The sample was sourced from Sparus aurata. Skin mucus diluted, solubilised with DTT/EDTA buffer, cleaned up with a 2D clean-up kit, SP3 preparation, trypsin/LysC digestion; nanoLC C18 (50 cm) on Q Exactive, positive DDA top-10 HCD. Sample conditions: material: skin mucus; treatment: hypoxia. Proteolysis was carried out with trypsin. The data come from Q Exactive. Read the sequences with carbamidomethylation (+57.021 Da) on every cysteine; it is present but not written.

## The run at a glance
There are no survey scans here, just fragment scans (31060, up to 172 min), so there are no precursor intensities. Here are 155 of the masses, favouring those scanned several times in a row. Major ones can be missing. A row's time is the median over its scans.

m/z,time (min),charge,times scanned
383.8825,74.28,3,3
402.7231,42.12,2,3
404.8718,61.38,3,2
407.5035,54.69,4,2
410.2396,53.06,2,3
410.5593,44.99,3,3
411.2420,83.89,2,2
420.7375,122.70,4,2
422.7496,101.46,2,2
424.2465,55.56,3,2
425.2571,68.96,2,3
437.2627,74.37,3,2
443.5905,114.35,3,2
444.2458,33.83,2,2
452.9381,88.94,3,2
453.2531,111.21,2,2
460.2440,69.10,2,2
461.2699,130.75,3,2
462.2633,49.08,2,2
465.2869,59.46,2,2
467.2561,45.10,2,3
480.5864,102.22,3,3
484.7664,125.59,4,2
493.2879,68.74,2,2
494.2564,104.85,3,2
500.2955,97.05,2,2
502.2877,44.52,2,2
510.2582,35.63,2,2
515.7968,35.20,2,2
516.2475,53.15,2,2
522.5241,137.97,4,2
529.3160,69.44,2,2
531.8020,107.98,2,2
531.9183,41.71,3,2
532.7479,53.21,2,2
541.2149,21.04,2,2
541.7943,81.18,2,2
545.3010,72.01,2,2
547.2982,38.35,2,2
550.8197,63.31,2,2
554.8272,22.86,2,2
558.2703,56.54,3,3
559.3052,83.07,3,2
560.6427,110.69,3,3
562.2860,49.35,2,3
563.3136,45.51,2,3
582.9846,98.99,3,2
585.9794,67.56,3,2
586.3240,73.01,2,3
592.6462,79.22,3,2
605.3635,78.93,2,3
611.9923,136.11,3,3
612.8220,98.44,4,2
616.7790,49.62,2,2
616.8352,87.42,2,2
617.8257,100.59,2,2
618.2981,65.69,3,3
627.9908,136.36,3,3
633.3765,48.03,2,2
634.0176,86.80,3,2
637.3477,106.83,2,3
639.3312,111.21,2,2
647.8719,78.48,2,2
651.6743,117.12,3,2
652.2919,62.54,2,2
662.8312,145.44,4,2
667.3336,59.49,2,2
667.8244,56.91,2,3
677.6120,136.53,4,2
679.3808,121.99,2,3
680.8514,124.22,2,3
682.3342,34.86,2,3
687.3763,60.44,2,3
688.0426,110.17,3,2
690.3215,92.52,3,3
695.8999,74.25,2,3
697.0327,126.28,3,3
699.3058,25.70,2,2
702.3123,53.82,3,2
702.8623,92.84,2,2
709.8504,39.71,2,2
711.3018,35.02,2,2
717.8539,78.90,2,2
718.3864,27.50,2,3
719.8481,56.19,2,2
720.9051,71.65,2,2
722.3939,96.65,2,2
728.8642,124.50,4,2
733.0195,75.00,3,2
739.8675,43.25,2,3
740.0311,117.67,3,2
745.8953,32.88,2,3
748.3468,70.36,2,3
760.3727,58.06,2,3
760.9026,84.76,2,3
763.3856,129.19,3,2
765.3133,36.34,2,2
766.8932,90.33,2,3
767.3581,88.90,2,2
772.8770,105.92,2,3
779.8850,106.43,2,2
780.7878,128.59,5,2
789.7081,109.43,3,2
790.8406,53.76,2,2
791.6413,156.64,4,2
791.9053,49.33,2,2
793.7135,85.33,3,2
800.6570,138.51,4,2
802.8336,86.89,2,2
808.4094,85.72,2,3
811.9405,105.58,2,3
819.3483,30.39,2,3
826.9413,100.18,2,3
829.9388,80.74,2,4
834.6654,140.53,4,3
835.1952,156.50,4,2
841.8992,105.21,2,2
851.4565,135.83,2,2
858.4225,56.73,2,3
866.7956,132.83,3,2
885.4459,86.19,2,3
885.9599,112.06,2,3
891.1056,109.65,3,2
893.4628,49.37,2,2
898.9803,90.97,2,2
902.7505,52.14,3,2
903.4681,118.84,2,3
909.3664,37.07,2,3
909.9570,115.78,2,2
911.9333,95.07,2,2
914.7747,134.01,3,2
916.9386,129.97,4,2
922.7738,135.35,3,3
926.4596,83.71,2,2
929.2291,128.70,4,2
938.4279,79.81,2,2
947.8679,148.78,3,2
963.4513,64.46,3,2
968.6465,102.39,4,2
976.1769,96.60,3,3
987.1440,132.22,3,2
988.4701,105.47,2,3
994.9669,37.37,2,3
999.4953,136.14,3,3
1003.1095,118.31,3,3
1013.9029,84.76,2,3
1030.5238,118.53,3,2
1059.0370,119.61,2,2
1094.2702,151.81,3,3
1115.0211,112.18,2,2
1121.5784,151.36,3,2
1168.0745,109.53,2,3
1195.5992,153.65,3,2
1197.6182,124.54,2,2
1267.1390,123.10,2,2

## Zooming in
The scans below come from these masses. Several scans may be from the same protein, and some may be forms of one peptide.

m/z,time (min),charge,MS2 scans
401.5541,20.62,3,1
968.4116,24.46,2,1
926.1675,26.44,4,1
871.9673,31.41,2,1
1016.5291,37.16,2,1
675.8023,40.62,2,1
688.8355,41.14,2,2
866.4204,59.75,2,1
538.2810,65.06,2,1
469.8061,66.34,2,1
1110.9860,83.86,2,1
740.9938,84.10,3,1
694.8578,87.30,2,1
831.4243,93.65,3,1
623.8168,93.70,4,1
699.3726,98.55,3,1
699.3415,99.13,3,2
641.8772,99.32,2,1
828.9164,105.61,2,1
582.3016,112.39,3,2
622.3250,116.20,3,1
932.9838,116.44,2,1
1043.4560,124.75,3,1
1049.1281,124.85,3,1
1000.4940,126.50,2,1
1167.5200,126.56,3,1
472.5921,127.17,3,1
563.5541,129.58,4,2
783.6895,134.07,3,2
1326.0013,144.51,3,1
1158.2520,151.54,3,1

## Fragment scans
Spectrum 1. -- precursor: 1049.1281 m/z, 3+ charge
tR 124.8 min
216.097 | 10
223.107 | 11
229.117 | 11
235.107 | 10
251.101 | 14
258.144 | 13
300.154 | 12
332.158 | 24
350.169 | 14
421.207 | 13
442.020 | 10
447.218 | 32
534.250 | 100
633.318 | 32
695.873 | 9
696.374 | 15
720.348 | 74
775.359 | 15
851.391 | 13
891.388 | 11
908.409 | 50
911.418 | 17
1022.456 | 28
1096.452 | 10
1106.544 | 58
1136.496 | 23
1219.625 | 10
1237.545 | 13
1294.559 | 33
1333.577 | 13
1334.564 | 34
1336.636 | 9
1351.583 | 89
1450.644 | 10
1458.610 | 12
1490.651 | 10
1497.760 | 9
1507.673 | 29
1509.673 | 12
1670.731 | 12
Interpretation: VSYASDGLDGM(ox)AGSFYGVGGTNNGMSVSGNEK as its M+1 isotope
Chance of being right: 99%
Close rivals: n/a
Source protein: Keratin 97 (LOC115578798, A0A671TRP5) (or a close relative)
Interpreted peaks:
y5 534.250
y14 1351.583
y7 720.348
y14-NH3 1334.564
y13 1294.559
y4 447.218
y6 633.318
y16 1507.673
y10 1022.456
b3-H2O 332.158
y11 1136.496
b8-H2O 775.359
internal SY 251.101
b3 350.169
y14-H2O 1333.577
b4 421.207
y2-H2O 258.144
y12 1237.545
y8 851.391
y17 1670.731
y9-NH3 891.388
internal SY-CO 223.107
internal LD 229.117
internal TN 216.097
y16-NH3 1490.651
internal YA 235.107
y15 1450.644

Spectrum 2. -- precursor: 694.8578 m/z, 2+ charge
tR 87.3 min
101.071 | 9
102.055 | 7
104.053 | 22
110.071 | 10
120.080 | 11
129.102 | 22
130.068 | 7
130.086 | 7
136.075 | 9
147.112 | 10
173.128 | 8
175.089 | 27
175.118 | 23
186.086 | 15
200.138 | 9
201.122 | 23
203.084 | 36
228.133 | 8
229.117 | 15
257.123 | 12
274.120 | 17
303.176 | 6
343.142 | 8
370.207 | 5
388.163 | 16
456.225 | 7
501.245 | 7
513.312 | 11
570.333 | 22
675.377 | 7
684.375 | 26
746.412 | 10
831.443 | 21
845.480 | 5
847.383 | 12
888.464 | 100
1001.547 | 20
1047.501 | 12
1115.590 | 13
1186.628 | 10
Interpretation: MAANLGFNGPLQR
Chance of being right: 99%
Close rivals: n/a
Source protein: Succinate--CoA ligase [GDP-forming] subunit beta, mitochondrial (SUCLG2, A0A671V0Y0)
Interpreted peaks:
y8 888.464
b2 203.084
a2 175.089
y6 684.375
y1 175.118
y5 570.333
imm. M 104.053
y7 831.443
y9 1001.547
b3 274.120
b4 388.163
internal AN 186.086
y10 1115.590
internal AAN 257.123
y4 513.312
imm. F 120.080
y11 1186.628
internal NL-CO 200.138
imm. Q 101.071
internal NL 228.133
b5 501.245
y2 303.176
internal AANL 370.207

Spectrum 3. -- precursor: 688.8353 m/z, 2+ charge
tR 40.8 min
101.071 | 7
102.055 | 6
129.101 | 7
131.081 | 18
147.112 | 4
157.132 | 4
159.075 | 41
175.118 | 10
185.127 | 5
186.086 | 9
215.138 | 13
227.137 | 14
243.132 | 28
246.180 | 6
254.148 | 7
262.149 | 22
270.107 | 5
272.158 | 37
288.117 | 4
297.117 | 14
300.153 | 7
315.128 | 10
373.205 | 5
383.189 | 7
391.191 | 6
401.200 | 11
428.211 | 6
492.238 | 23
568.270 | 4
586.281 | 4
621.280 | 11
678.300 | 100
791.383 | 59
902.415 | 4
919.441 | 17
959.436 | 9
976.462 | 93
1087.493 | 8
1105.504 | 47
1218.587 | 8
Interpretation: SALEGQLGETESR
Chance of being right: 99%
Close rivals: n/a
Source protein: Keratin 97 (LOC115578798, A0A671TRP5) (or a close relative)
Interpreted peaks:
y6 678.300
y9 976.462
y7 791.383
y10 1105.504
b2 159.075
b3 272.158
internal LE 243.132
y4 492.238
y2 262.149
a2 131.081
y8 919.441
internal EGQ-H2O 297.117
internal LE-CO 215.138
y5 621.280
b4 401.200
y1 175.118
internal EGQ 315.128
internal GQ 186.086
y9-NH3 959.436
y11 1218.587
y10-H2O 1087.493
internal LEG 300.153
b3-H2O 254.148
imm. Q 101.071
b4-H2O 383.189
imm. E 102.055
y3 391.191
internal LEGQ 428.211
a4 373.205
internal AL 185.127
internal GET-H2O 270.107
internal GET 288.117
b6-H2O 568.270
b6 586.281
internal AL-CO 157.132
y8-NH3 902.415

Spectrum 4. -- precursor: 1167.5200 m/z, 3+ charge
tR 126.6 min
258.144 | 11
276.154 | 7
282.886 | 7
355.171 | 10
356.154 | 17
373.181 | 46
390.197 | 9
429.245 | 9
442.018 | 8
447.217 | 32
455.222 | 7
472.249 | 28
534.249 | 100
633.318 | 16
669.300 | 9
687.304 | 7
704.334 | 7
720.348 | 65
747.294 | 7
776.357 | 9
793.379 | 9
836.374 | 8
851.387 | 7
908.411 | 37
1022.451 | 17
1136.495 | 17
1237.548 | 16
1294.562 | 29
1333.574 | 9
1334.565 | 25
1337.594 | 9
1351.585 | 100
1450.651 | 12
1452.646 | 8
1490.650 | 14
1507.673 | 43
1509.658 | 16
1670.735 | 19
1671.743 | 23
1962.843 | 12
Interpretation: NTR(cit)VSYASDGLDGMAGSFYGVGGTNNGMSVSGNEK
Chance of being right: 99%
Close rivals: n/a
Source protein: Keratin 97 (LOC115578798, A0A671TRP5) (or a close relative)
Interpreted peaks:
y5 534.249
y14 1351.585
y7 720.348
b3 373.181
y16 1507.673
y9 908.411
y4 447.217
y13 1294.562
b4 472.249
y14-NH3 1334.565
y17 isotope 1671.743
y17 1670.735
b3-NH3 356.154
y11 1136.495
y10 1022.451
y12 1237.548
y6 633.318
y16-NH3 1490.650
y15 1450.651
y2-H2O 258.144
b3-H2O 355.171
y3 390.197
b13++ 669.300
b7 793.379
b7-NH3 776.357
b13 1337.594
y14-H2O 1333.574
b6-H2O 704.334
y8 851.387
y2 276.154
b4-NH3 455.222

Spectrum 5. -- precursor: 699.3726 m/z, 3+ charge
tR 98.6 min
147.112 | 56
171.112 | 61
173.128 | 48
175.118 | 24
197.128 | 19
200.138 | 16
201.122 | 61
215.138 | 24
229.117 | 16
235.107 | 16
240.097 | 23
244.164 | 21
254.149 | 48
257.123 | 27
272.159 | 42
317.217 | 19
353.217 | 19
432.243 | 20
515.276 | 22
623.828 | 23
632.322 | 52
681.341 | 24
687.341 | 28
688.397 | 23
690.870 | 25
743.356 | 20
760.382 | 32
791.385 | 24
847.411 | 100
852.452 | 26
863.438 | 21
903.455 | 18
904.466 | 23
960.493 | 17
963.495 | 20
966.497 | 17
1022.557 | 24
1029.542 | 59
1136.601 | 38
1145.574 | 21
Interpretation: GITVSLGHSVANLSQAEDAVK
Chance of being right: 99%
Close rivals: n/a
Source protein: N-acetylglucosamine-6-phosphate deacetylase (AMDHD2, A0A671VQU3)
Interpreted peaks:
y8 847.411
internal TV 201.122
b2 171.112
y1 147.112
y6 632.322
internal TV-CO 173.128
b3-H2O 254.149
b3 272.159
b12 1136.601
y7 760.382
b9 852.452
internal IT 215.138
b11 1022.557
y18-NH3++ 904.466
a3 244.164
y17++ 863.438
y11 1145.574
y4 432.243
y19++ 963.495
y7-NH3 743.356
y3 317.217
b4-H2O 353.217
internal IT-H2O 197.128
y9 960.493
b20-H2O++ 966.497

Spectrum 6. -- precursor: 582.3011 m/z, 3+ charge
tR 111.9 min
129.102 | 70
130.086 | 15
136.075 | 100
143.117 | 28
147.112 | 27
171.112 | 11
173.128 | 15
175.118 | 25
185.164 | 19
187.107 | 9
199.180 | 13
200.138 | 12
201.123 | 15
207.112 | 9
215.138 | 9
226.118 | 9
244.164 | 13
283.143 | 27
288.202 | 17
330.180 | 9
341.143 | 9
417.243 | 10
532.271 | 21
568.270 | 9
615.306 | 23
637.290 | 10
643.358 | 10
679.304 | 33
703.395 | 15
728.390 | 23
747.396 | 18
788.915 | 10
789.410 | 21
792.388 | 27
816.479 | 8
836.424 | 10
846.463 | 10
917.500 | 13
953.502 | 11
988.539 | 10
Interpretation: AKPQDNLSVIM(ox)DEIR
Chance of being right: 99%
Close rivals: n/a
Source protein: Keratin 97 (LOC115578798, A0A671TRP5) (or a close relative)
Interpreted peaks:
y5 679.304
y6 792.388
y1 175.118
y5-CH4SO 615.306
y6-CH4SO 728.390
y4 532.271
y2 288.202
b2 200.138
b9 953.502
y3 417.243
b6-NH3 637.290
b8-H2O 836.424
internal PQDNL 568.270
internal PQD 341.143

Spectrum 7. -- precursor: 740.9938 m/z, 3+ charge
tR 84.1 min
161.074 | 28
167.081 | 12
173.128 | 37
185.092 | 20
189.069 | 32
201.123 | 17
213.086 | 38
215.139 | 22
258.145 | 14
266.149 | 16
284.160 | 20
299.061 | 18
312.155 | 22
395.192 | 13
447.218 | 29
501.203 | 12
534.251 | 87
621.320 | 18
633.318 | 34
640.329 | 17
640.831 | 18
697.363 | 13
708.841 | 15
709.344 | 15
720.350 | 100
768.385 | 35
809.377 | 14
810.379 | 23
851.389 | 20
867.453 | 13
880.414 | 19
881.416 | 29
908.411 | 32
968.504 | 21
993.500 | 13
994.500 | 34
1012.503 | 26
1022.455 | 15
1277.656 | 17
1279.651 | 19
Compared with scan 4, this peptide measures about 1279.58 Da lighter. The peaks in common include that scan's y4, y5, y6, y7, y8, y9 and y10.
Interpretation: GMAGSFYGVGGTNNGMSVSGNEK
Chance of being right: 90%
Close rivals: n/a
Source protein: Keratin 97 (LOC115578798, A0A671TRP5) (or a close relative)
Interpreted peaks:
y7 720.350
y5 534.251
y6 633.318
y9 908.411
b2 189.069
y4 447.218
a2 161.074
y8 851.389
y10 1022.455
y2-H2O 258.145

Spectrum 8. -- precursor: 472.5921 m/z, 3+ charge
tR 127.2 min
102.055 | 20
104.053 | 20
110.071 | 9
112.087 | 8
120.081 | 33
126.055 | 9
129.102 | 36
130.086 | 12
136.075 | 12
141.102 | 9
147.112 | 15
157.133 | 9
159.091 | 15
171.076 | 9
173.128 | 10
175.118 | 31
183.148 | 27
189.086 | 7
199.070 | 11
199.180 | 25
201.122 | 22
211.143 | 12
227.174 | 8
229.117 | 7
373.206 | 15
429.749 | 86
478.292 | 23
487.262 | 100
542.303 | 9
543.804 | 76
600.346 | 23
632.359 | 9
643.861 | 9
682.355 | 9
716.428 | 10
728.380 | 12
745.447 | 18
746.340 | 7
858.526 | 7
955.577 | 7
Interpretation: ESLLDLWEVRR
Chance of being right: 99%
Close rivals: n/a
Source protein: Spectrin alpha chain, non-erythrocytic 1 (SPTAN1, A0A671Y1K4)
Interpreted peaks:
y7++ 487.262
y6++ 429.749
y8++ 543.804
y1 175.118
internal LL-CO 199.180
y9++ 600.346
internal SL 201.122
a1 102.055
y5++ 373.206
imm. W 159.091
y5-NH3 728.380
b2-H2O 199.070
internal SL-CO 173.128
y10++ 643.861
y4-NH3 542.303
imm. R-NH3 112.087
internal LL 227.174
internal LD 229.117
a2 189.086
Likely also present: LKDEEMLAPILDKLEK [z=4] - y1 147.112, y5 632.359, y6 745.447, b6 746.340, y7 858.526, y8 955.577

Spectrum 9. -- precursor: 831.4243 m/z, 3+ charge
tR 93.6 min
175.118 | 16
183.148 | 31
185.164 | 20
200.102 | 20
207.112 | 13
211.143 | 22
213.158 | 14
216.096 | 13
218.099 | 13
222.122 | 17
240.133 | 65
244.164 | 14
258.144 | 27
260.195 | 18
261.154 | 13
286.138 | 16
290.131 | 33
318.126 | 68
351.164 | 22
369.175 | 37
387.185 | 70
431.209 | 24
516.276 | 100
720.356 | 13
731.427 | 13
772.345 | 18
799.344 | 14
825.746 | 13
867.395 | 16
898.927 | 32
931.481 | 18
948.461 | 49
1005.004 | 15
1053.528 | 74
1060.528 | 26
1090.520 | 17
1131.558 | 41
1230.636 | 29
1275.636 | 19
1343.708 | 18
Interpretation: EKEPIVGSVDYGKDEDSAEALLK
Chance of being right: 90%
Close rivals: n/a
Source protein: Spectrin alpha chain, non-erythrocytic 1 (SPTAN1, A0A671Y1K4)
Interpreted peaks:
y20++ 1053.528
b3 387.185
b2-H2O 240.133
y18++ 948.461
b3-H2O 369.175
y17++ 898.927
internal PI-CO 183.148
b2 258.144
internal PI 211.143
internal IV-CO 185.164
y12 1275.636
y2 260.195
y10 1090.520
y19++ 1005.004
internal IV 213.158
precursor-NH3+++ 825.746
y7 731.427

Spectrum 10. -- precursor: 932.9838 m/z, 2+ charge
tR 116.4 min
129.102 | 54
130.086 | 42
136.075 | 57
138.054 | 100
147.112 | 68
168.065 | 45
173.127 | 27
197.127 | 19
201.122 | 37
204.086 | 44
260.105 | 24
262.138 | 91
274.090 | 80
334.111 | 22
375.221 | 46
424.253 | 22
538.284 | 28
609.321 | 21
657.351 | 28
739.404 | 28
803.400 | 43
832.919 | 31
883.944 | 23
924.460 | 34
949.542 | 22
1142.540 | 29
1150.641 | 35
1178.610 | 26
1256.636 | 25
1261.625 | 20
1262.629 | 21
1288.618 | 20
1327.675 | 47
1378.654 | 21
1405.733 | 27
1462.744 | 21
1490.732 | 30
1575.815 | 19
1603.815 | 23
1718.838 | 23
Interpretation: VTMQNLNDRLAAYLDK
Chance of being right: 99%
Close rivals: n/a
Source protein: Keratin 97 (LOC115578798, A0A671TRP5) (or a close relative)
Interpreted peaks:
y2 262.138
y1 147.112
imm. Y 136.075
y1-H2O 129.102
b12 1327.675
y3 375.221
y1-NH3 130.086
b2 201.122
precursor-NH3++ 924.460
y14++ 832.919
b13 1490.732
y4 538.284
a2 173.127
y12 1405.733
y10 1178.610
b11 1256.636
internal MQ 260.105
b15 1718.838
b14 1603.815
y8 949.542
y5 609.321
a13 1462.744
a14 1575.815

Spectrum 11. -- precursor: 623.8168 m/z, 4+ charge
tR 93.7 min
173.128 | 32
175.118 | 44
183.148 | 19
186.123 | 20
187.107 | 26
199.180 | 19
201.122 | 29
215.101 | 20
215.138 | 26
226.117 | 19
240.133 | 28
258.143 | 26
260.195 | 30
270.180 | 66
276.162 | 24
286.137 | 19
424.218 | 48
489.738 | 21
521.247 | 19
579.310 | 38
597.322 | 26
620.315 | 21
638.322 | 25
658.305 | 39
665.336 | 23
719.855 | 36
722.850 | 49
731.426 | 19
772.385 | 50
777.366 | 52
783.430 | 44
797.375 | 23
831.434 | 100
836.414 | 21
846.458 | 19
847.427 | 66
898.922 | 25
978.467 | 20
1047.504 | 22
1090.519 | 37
Same neutral mass as scan 9, in a different charge state and at about the same time. The peaks in common include scan 9's b2, y2, y7, y10 and y17++.
Interpretation: EKEPIVGSVDYGKDEDSAEALLK
Chance of being right: 90%
Close rivals: n/a
Source protein: Spectrin alpha chain, non-erythrocytic 1 (SPTAN1, A0A671Y1K4)
Interpreted peaks:
internal IVG 270.180
y14++ 777.366
b5-H2O 579.310
y10 1090.519
y13++ 719.855
y2 260.195
b2-H2O 240.133
b5 597.322
b2 258.143
y12++ 638.322
y17++ 898.922
y7 731.426
y8 846.458

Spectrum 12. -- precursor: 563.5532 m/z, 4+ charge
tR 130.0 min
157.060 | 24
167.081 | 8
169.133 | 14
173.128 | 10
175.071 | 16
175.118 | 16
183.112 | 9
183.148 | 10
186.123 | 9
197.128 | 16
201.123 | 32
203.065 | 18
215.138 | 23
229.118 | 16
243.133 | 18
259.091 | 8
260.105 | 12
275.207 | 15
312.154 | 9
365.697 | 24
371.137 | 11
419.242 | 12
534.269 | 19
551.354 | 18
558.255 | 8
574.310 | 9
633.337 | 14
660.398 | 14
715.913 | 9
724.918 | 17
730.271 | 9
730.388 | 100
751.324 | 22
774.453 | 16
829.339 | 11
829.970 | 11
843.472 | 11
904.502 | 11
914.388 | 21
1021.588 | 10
Interpretation: SDLEMQVEGLKEELVYLKK
Chance of being right: 90%
Close rivals: n/a
Source protein: Keratin 97 (LOC115578798, A0A671TRP5) (or a close relative)
Interpreted peaks:
b8-H2O 914.388
y4 551.354
b2 203.065
y12++ 724.918
a2 175.071
y13++ 774.453
y2 275.207
y11++ 660.398
y14-NH3++ 829.970
y8 1021.588
y12-H2O++ 715.913

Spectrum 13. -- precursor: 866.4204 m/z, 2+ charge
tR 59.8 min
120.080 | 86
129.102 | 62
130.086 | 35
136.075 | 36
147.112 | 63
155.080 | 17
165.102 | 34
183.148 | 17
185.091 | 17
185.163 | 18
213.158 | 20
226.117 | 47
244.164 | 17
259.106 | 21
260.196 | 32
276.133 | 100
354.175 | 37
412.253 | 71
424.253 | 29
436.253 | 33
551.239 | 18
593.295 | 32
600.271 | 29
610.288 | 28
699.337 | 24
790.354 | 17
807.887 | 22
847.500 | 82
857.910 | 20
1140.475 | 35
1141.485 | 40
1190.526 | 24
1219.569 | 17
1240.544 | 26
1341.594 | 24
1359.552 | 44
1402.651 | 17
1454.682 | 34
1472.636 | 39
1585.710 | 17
Interpretation: DRVNDVCANGEELIK
Chance of being right: 90%
Close rivals: n/a
Source protein: Spectrin alpha chain, non-erythrocytic 1 (SPTAN1, A0A671Y1K4)
Interpreted peaks:
y1 147.112
y1-H2O 129.102
b12 1359.552
b13 1472.636
b3-NH3 354.175
y1-NH3 130.086
y2 260.196
b5 600.271
b6 699.337
precursor-NH3++ 857.910
b10++ 551.239
b14 1585.710

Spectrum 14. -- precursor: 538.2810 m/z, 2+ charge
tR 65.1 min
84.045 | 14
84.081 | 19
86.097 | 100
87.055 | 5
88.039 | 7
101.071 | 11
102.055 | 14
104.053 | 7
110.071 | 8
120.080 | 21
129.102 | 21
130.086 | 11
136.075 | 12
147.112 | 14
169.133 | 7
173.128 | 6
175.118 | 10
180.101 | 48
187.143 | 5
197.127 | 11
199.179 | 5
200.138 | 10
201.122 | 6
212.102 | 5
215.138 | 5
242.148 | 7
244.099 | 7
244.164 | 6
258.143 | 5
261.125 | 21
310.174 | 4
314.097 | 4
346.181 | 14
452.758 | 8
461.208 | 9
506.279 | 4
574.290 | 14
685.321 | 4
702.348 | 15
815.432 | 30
Interpretation: LM(ox)LQIDNGR
Chance of being right: 99%
Close rivals: n/a
Source protein: Keratin 97 (LOC115578798, A0A671TRP5) (or a close relative)
Interpreted peaks:
imm. L/I 86.097
y7 815.432
b2 261.125
y6 702.348
y5 574.290
y3 346.181
imm. Q-NH3 84.045
imm. Q 101.071
b2-CH4SO 197.127
y1 175.118
y4 461.208
imm. M 104.053
imm. D 88.039
internal LQ 242.148
imm. N 87.055
y6-NH3 685.321
precursor-CH4SO++ 506.279

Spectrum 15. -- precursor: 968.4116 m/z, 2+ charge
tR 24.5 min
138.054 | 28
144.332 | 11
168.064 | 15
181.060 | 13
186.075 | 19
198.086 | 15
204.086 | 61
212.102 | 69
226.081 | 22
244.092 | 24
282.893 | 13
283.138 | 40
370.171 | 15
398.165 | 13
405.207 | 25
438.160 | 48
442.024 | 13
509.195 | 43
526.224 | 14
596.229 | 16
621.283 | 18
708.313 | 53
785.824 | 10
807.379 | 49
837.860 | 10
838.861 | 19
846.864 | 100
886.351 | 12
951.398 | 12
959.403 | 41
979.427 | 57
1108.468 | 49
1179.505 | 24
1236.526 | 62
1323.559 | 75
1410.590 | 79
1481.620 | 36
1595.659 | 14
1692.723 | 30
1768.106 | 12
Interpretation: QDPNASSGAEGDVSSERET
Chance of being right: 99%
Close rivals: n/a
Source protein: D-aminoacyl-tRNA deacylase (DTD1, A0A671UJV4)
Interpreted peaks:
y17++ 846.864
y14 1410.590
y13 1323.559
internal PN 212.102
y12 1236.526
y9 979.427
y6 708.313
y7 807.379
y10 1108.468
b4-NH3 438.160
b5-NH3 509.195
precursor-H2O++ 959.403
internal PNA 283.138
y15 1481.620
y17 1692.723
y3 405.207
y11 1179.505
b2 244.092
b2-H2O 226.081
y5 621.283
b6-NH3 596.229
internal PNAS 370.171
y16 1595.659
b5 526.224
internal DPNA 398.165
y17-H2O++ 837.860

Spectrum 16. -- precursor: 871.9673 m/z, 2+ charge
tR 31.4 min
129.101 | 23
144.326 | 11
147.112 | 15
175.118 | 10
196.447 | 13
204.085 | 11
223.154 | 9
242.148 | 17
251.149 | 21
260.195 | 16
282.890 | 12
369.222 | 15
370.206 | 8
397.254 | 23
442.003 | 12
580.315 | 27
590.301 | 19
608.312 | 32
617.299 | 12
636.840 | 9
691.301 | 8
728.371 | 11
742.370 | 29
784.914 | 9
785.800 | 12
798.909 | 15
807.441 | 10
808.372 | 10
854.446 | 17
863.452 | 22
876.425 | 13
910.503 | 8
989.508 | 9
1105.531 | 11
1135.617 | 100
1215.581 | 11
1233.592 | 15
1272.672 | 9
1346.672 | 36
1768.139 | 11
Interpretation: LQQTHPQNASQIHLK
Chance of being right: 99%
Close rivals: n/a
Source protein: Spectrin alpha chain, non-erythrocytic 1 (SPTAN1, A0A671Y1K4)
Interpreted peaks:
y10 1135.617
b12 1346.672
b5 608.312
b13++ 742.370
a5 580.315
y1-H2O 129.101
y3 397.254
precursor-NH3++ 863.452
internal IH 251.149
b5-H2O 590.301
b2 242.148
y2 260.195
b11 1233.592
y1 147.112
b14++ 798.909
b11++ 617.299
b10 1105.531
b11-H2O 1215.581
y11 1272.672
internal IH-CO 223.154
y11++ 636.840
y8 910.503
b3 370.206

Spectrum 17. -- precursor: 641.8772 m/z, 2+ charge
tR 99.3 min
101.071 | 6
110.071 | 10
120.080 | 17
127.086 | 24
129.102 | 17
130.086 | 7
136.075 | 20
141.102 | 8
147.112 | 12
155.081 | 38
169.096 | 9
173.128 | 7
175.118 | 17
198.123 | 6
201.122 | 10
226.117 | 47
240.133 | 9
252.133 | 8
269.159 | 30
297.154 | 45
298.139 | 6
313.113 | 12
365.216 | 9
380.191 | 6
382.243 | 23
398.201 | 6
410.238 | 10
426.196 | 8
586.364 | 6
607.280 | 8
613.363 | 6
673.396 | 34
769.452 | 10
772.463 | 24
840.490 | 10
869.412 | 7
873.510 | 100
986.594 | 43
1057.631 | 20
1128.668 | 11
Interpretation: GPAAITVSNILAR
Chance of being right: 99%
Close rivals: n/a
Source protein: Neurobeachin (LRBA, A0A671U652)
Interpreted peaks:
y8 873.510
b3 226.117
b4 297.154
y9 986.594
b2 155.081
y6 673.396
a4 269.159
a2 127.086
y7 772.463
a5 382.243
y10 1057.631
y1 175.118
y11 1128.668
internal TV 201.122
b5 410.238
internal PA 169.096
internal PAA 240.133
internal PA-CO 141.102
internal TV-CO 173.128
y12++ 613.363
y5 586.364
a3 198.123

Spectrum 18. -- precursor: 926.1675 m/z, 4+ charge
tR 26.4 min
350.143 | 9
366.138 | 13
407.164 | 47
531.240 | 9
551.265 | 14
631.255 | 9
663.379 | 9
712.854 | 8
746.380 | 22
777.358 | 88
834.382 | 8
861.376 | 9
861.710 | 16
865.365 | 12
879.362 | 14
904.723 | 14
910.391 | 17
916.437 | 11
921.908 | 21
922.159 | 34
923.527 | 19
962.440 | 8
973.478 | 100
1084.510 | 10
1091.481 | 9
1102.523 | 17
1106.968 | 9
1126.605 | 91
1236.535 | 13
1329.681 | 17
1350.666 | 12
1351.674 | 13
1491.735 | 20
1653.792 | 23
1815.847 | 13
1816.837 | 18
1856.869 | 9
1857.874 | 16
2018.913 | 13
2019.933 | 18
Interpretation: KGTEDTTTQENNEDGHIEETNKQEPVPETSTDK
Chance of being right: 90%
Close rivals: n/a
Source protein: Neurobeachin (LRBA, A0A671U652)
Interpreted peaks:
y9 973.478
y7 777.358
precursor-NH3++++ isotope 922.159
precursor-NH3++++ 921.908
b24+++ 910.391
y10 1102.523
y5 551.265
b16++ 879.362
b22++ 1236.535
y16++ 916.437
y10-H2O 1084.510
b10 1091.481
internal PETSTD 631.255
b5 531.240
b9 962.440
b8 834.382

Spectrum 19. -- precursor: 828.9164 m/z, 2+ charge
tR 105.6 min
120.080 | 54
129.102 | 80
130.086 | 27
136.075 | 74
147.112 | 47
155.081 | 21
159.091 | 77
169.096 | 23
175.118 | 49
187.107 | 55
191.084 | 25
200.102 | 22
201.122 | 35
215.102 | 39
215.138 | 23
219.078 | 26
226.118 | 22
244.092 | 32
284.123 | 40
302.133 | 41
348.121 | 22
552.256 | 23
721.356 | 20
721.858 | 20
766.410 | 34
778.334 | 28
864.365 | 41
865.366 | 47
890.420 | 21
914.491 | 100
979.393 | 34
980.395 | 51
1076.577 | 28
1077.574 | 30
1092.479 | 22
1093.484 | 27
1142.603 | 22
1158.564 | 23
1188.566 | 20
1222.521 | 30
Interpretation: AEWGADLPTVENNLK
Chance of being right: 60%
Close rivals: n/a
Source protein: Microtubule actin crosslinking factor 1 (MACF1, A0A671XCI9), if the peptide is right
Interpreted peaks:
y8 914.491
y1-H2O 129.102
imm. W 159.091
y1 147.112
y1-NH3 130.086
y10 1142.603
Likely also present: DVSMEIDSPENMMR [z=2] - y1 175.118, b2 215.102, b3 302.133, y7 864.365, y8 979.393, y9 1092.479

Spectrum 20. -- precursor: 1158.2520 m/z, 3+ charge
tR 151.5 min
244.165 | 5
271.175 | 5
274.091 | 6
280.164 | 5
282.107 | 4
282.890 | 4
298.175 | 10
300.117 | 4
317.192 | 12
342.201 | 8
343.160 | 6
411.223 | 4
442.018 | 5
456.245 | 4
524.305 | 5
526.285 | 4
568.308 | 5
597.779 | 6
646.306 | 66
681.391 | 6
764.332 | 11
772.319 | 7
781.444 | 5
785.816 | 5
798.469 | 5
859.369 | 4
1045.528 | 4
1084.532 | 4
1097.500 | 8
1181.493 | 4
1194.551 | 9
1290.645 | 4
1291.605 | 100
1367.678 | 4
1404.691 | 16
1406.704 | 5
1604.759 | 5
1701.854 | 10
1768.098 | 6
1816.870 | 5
Interpretation: DILRSLVSNPDDVMVDPSLLPPSFVGSMGDAAR as its M+2 isotope
Chance of being right: 85%
Close rivals: n/a
Source protein: Neurobeachin (LRBA, A0A671U652)
Interpreted peaks:
y13 1291.605
y13++ 646.306
y14 1404.691
y3 317.192
y8 764.332
y17 1701.854
internal PSL 298.175
y12 1194.551
y11 1097.500
b3 342.201
b6-NH3 681.391
y12++ 597.779
internal PSL-H2O 280.164
y18 1816.870
b31-NH3++ 1604.759
b5-NH3 568.308
internal DPS 300.117
internal DPS-H2O 282.107

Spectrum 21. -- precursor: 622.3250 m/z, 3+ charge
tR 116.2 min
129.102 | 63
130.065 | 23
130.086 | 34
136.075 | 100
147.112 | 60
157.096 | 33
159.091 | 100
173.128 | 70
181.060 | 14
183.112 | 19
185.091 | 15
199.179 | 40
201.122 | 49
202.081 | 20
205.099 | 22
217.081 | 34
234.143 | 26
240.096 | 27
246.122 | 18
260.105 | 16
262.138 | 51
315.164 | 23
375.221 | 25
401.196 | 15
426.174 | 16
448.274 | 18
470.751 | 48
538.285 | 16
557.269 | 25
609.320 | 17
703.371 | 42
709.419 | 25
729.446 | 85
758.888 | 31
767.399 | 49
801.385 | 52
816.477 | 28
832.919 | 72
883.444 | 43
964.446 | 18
The same neutral mass as scan 10, at another charge and at about the same time. The peaks in common include scan 10's b2, y1, y2, y3, y4, y5 and y14++.
Interpretation: VTMQNLNDRLAAYLDK
Chance of being right: 99%
Close rivals: n/a
Source protein: Keratin 97 (LOC115578798, A0A671TRP5) (or a close relative)
Interpreted peaks:
imm. Y 136.075
y14++ 832.919
a2 173.128
y1-H2O 129.102
y1 147.112
b7 801.385
y2 262.138
y13++ 767.399
b2 201.122
y15++ 883.444
y12++ 703.371
y1-NH3 130.086
y13-NH3++ 758.888
y3 375.221
b2-H2O 183.112
y5 609.320
internal MQ 260.105
y4 538.285

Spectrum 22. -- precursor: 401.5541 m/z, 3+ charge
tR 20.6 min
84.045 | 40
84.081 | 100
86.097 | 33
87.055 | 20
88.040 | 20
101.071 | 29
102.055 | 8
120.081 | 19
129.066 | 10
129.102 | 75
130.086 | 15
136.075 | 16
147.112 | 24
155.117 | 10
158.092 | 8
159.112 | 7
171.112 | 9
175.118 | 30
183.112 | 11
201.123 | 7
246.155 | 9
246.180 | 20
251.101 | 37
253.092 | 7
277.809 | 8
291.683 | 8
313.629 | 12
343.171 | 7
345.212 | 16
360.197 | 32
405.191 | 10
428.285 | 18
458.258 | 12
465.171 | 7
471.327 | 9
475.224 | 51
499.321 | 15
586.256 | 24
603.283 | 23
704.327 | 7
Interpretation: KISVATQDNAR
Chance of being right: 99%
Close rivals: n/a
Source protein: Keratin 97 (LOC115578798, A0A671TRP5) (or a close relative)
Interpreted peaks:
imm. K-NH3 84.081
y4 475.224
imm. Q-NH3 84.045
imm. L/I 86.097
y3 360.197
y1 175.118
imm. Q 101.071
y5-NH3 586.256
y5 603.283
imm. N 87.055
imm. D 88.040
b4 428.285
b5 499.321
y2 246.155
a5 471.327
y1-NH3 158.092
b6-H2O++ 291.683
y6 704.327
y3-NH3 343.171

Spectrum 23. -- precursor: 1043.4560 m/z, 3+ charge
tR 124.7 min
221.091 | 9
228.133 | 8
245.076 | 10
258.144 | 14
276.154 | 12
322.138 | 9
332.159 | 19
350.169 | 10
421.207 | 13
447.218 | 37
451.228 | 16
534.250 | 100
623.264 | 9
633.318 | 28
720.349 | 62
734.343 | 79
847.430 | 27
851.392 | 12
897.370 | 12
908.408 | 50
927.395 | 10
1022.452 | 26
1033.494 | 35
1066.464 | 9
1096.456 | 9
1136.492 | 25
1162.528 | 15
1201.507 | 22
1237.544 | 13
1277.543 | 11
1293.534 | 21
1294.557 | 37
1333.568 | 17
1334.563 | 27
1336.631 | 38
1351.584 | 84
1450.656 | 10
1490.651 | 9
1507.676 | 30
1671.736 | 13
Relative to scan 7, the neutral mass is about 907.39 Da heavier. Recurring here: scan 7's y4, y5, y6, y7, y8 and y10. Moved by the same mass: that scan's b2 to 1096.456 (b11 here).
Interpretation: VSYASDGLDGMAGSFYGVGGTNNGMSVSGNEK
Chance of being right: 99%
Close rivals: n/a
Source protein: Keratin 97 (LOC115578798, A0A671TRP5) (or a close relative)
Interpreted peaks:
y5 534.250
y14 1351.584
y7 720.349
y4 447.218
y13 1294.557
y16 1507.676
y6 633.318
y14-NH3 1334.563
y10 1022.452
y11 1136.492
b14-H2O 1293.534
b3-H2O 332.159
y14-H2O 1333.568
y2-H2O 258.144
y12 1237.544
b4 421.207
y8 851.392
y2 276.154
y13-NH3 1277.543
b3 350.169
y15 1450.656
b6 623.264
internal SYA 322.138
y16-NH3 1490.651
b11 1096.456
internal YG 221.091

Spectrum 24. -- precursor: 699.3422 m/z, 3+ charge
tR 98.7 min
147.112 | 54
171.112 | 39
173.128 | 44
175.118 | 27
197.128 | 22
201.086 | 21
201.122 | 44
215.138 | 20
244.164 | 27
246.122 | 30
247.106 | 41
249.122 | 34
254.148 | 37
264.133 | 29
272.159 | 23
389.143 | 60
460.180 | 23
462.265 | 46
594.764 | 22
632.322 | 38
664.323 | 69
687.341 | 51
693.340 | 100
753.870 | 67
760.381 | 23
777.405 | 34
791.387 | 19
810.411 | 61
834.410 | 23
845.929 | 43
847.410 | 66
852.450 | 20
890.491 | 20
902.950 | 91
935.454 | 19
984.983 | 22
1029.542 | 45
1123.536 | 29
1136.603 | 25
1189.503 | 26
Interpretation: QYNALTERDDILSDVTSR
Chance of being right: 90%
Close rivals: n/a
Source protein: Cysteine protease (ATG4B, A0A671VPP5)
Interpreted peaks:
precursor-H2O+++ 693.340
y16++ 902.950
y6 664.323
y13++ 753.870
y14++ 810.411
b3-NH3 389.143
y4 462.265
internal LS 201.122
internal LS-CO 173.128
y15++ 845.929
y7 777.405
a2 264.133
y1 175.118
b10-NH3 1189.503
b4-NH3 460.180
internal LT-H2O 197.128
b10-H2O++ 594.764
internal LT 215.138
y8 890.491
Likely also present: GITVSLGHSVANLSQAEDAVK [z=3] - y1 147.112, b2 171.112, b3 272.159, y6 632.322, y7 760.381, y8 847.410, b9 852.450, b12 1136.603

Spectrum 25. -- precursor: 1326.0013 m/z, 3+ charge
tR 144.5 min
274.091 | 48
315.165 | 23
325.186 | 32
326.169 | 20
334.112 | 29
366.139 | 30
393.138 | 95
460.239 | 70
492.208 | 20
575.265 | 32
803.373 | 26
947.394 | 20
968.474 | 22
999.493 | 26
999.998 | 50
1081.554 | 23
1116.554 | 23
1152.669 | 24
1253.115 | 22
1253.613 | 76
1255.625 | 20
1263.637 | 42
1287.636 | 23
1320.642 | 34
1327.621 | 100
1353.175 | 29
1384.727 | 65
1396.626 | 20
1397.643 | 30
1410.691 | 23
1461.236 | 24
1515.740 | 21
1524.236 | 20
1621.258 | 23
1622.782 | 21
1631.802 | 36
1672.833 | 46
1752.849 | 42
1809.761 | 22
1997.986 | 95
Interpretation: SQVSAGSVNVEVDAKPQDNLSVIMDEIRAQYEGIADK
Chance of being right: 60%
Close rivals: n/a
Source protein: Keratin 97 (LOC115578798, A0A671TRP5) (or a close relative), if the peptide is right
Interpreted peaks:
b31++ 1672.833
b3 315.165
y22++ 1253.115
y27-NH3++ 1515.740
y27++ 1524.236

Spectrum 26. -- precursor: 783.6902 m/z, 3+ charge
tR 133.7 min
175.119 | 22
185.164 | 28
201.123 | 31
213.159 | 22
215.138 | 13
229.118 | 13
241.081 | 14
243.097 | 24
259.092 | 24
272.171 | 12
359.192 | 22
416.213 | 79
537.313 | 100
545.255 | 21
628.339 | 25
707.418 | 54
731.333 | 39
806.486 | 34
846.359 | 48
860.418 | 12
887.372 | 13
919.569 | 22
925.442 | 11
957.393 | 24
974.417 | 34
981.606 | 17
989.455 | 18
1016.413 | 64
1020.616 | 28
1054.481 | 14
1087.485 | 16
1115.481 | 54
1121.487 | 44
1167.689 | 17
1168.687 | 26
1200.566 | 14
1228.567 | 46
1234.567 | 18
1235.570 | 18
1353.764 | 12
Interpretation: unassigned

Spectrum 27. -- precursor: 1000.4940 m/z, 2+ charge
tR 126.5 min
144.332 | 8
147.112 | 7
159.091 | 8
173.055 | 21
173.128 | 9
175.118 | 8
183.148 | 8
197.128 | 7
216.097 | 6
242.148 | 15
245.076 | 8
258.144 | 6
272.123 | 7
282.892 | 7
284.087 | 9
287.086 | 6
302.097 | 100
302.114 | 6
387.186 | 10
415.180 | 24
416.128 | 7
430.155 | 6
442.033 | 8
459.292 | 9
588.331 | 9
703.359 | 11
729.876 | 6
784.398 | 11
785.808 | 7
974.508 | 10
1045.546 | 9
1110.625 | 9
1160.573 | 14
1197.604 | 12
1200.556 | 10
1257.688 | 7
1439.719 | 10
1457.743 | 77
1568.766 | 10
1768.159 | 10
Interpretation: DGEIQPSLDASALDEALQK
Chance of being right: 99%
Close rivals: n/a
Source protein: Microtubule actin crosslinking factor 1 (MACF1, A0A671XCI9)
Interpreted peaks:
b3 302.097
y14 1457.743
b4 415.180
b2 173.055
internal IQ 242.148
y11 1160.573
y6 703.359
y15-H2O++ 784.398
y15-NH3 1568.766
y9 974.508
a4 387.186
y14-H2O 1439.719
b3-H2O 284.087
y5 588.331
y10 1045.546
y4 459.292
internal DE 245.076
y1 147.112
y2-NH3 258.144

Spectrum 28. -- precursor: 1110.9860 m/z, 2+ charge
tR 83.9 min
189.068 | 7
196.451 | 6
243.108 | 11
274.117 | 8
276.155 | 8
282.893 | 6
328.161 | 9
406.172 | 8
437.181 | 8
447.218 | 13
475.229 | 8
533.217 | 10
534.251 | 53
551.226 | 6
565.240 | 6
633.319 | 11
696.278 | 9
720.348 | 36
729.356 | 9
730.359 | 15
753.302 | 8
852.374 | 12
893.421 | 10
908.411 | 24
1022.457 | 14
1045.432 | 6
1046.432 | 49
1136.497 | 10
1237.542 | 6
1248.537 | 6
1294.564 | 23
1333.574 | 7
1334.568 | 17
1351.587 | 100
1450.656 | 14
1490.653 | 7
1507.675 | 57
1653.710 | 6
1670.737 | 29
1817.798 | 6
Same neutral mass as scan 7, at another charge and at about the same time. Recurring here: scan 7's b2, y4, y5, y6, y7, y9 and y10.
Interpretation: GMAGSFYGVGGTNNGMSVSGNEK
Chance of being right: 99%
Close rivals: n/a
Source protein: Keratin 97 (LOC115578798, A0A671TRP5) (or a close relative)
Interpreted peaks:
y14 1351.587
y16 1507.675
y5 534.251
y7 720.348
y17 1670.737
y9 908.411
y13 1294.564
y14-NH3 1334.568
y10 1022.457
y15 1450.656
y4 447.218
b9-H2O 852.374
y6 633.319
b6-H2O 533.217
y11 1136.497
b7-H2O 696.278
y2 276.155
b8-H2O 753.302
b2 189.068
y14-H2O 1333.574
y16-NH3 1490.653
y18 1817.798
y12 1237.542
y17-NH3 1653.710
b6 551.226

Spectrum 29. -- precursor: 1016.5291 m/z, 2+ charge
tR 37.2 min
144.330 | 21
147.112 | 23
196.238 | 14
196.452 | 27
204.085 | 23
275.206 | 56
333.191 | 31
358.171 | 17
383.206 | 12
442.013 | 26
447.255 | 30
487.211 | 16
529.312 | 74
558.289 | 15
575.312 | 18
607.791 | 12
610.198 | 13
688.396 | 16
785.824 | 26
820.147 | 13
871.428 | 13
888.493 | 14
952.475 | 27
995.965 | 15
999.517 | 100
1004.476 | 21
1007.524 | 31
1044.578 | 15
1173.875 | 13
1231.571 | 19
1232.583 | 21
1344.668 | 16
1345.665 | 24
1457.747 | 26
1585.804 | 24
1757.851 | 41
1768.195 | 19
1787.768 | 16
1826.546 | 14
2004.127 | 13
Interpretation: VVSRTEEVDSEIIQGDKK
Chance of being right: 90%
Close rivals: n/a
Source protein: Keratin 97 (LOC115578798, A0A671TRP5) (or a close relative)
Interpreted peaks:
y2 275.206
b16 1757.851
precursor-H2O++ 1007.524
y4 447.255
b13 1457.747
b14 1585.804
b12 isotope 1345.665
y1 147.112
b11 isotope 1232.583
b11 1231.571
y5 575.312
y6 688.396
b12 1344.668
y5-NH3 558.289

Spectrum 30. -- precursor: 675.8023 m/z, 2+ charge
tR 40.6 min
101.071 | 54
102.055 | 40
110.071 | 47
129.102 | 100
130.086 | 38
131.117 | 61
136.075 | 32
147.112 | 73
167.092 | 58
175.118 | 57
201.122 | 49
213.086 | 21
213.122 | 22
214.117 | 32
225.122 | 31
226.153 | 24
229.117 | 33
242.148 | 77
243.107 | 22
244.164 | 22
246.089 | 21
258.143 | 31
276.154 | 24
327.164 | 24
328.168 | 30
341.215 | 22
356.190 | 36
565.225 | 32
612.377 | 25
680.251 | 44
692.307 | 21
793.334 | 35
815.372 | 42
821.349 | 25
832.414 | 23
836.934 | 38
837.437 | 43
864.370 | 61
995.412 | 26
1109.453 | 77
Interpretation: IQNMALDCEEK
Chance of being right: 99%
Close rivals: n/a
Source protein: Microtubule actin crosslinking factor 1 (MACF1, A0A671XCI9)
Interpreted peaks:
y1-H2O 129.102
b2 242.148
y9 1109.453
y1 147.112
y7 864.370
imm. Q 101.071
y5 680.251
imm. E 102.055
y1-NH3 130.086
b3 356.190
y6 793.334
y4 565.225
y2-H2O 258.143
b2-NH3 225.122
y8 995.412
y2 276.154

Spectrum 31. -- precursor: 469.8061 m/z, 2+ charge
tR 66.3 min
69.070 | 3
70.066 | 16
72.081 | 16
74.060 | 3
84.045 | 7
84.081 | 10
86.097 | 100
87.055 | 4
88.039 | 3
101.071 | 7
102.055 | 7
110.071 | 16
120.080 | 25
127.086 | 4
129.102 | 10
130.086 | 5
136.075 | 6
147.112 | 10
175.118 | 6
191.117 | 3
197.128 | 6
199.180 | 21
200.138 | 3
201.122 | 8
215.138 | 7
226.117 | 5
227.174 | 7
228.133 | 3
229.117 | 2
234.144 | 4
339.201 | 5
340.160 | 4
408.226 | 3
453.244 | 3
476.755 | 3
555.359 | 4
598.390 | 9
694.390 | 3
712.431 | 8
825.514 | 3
Interpretation: ILNPQILK
Chance of being right: 99%
Close rivals: n/a
Source protein: Neurobeachin (LRBA, A0A671U652)
Interpreted peaks:
imm. L/I 86.097
a2 199.180
imm. P 70.066
imm. K-NH3 84.081
y1-H2O 129.102
y1 147.112
y5 598.390
y6 712.431
b2 227.174
imm. Q-NH3 84.045
imm. Q 101.071
internal PQ 226.117
y1-NH3 130.086
internal PQI 339.201
internal NPQ 340.160
imm. N 87.055
internal LNPQ 453.244
internal LN-CO 200.138
y7 825.514
internal LN 228.133

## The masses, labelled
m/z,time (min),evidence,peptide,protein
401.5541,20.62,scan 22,KISVATQDNAR,Keratin 97 (A0A671TRP5) (or a close relative)
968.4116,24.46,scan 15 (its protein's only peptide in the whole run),QDPNASSGAEGDVSSERET,DTD1 (rests on one peptide)
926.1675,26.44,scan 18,KGTEDTTTQENNEDGHIEETNKQEPVPETSTDK,LRBA
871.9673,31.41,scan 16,LQQTHPQNASQIHLK,SPTAN1
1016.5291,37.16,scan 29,VVSRTEEVDSEIIQGDKK,Keratin 97 (A0A671TRP5) (or a close relative)
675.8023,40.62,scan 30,IQNMALDCEEK,MACF1
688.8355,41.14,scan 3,SALEGQLGETESR,Keratin 97 (A0A671TRP5) (or a close relative)
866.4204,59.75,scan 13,DRVNDVCANGEELIK,SPTAN1
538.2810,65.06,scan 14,LM(ox)LQIDNGR,Keratin 97 (A0A671TRP5) (or a close relative)
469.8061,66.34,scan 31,ILNPQILK,LRBA
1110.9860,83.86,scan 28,GMAGSFYGVGGTNNGMSVSGNEK,Keratin 97 (A0A671TRP5) (or a close relative)
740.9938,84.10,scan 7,GMAGSFYGVGGTNNGMSVSGNEK,Keratin 97 (A0A671TRP5) (or a close relative)
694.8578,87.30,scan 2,MAANLGFNGPLQR,SUCLG2
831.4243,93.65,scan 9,EKEPIVGSVDYGKDEDSAEALLK,SPTAN1
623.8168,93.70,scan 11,EKEPIVGSVDYGKDEDSAEALLK,SPTAN1
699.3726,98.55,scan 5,GITVSLGHSVANLSQAEDAVK,AMDHD2
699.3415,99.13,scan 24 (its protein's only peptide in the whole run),QYNALTERDDILSDVTSR,ATG4B (rests on one peptide)
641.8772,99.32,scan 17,GPAAITVSNILAR,LRBA
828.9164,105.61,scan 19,AEWGADLPTVENNLK (uncertain),"MACF1, if the peptide is right"
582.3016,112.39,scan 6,AKPQDNLSVIM(ox)DEIR,Keratin 97 (A0A671TRP5) (or a close relative)
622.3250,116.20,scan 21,VTMQNLNDRLAAYLDK,Keratin 97 (A0A671TRP5) (or a close relative)
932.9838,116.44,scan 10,VTMQNLNDRLAAYLDK,Keratin 97 (A0A671TRP5) (or a close relative)
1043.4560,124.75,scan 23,VSYASDGLDGMAGSFYGVGGTNNGMSVSGNEK,Keratin 97 (A0A671TRP5) (or a close relative)
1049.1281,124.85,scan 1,VSYASDGLDGM(ox)AGSFYGVGGTNNGMSVSGNEK as its M+1 isotope,Keratin 97 (A0A671TRP5) (or a close relative)
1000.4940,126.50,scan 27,DGEIQPSLDASALDEALQK,MACF1
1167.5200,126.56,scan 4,NTR(cit)VSYASDGLDGMAGSFYGVGGTNNGMSVSGNEK,Keratin 97 (A0A671TRP5) (or a close relative)
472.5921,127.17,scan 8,ESLLDLWEVRR,SPTAN1
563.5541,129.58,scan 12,SDLEMQVEGLKEELVYLKK,Keratin 97 (A0A671TRP5) (or a close relative)
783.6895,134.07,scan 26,not assigned,-
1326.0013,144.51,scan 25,SQVSAGSVNVEVDAKPQDNLSVIMDEIRAQYEGIADK (uncertain),"Keratin 97 (A0A671TRP5) (or a close relative), if the peptide is right"
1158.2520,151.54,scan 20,DILRSLVSNPDDVMVDPSLLPPSFVGSMGDAAR as its M+2 isotope,LRBA

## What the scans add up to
- Scans 1, 3, 4, 6, 7, 10, 12, 14, 21, 22, 23, 28 and 29: 10 peptides of Keratin 97 (LOC115578798, A0A671TRP5). These scans cover residues 35-85, 127-146, 185-203, 227-241, 306-318 and 413-430 of its 430 residues. Scan 25 may belong here too.
- Scans 8, 9, 11, 13 and 16: 4 peptides of Spectrin alpha chain, non-erythrocytic 1 (SPTAN1, A0A671Y1K4). These scans cover residues 344-358, 473-483, 931-953 and 1954-1968 of its 2502 residues.
- Scans 17, 18, 20 and 31: 4 peptides of Neurobeachin (LRBA, A0A671U652). These scans cover residues 810-817, 1010-1022, 1043-1075 and 1717-1749 of its 2863 residues.
- Scans 27 and 30: 2 peptides of Microtubule actin crosslinking factor 1 (MACF1, A0A671XCI9). These scans cover residues 437-447 and 3145-3163 of its 5711 residues. Scan 19 may belong here too.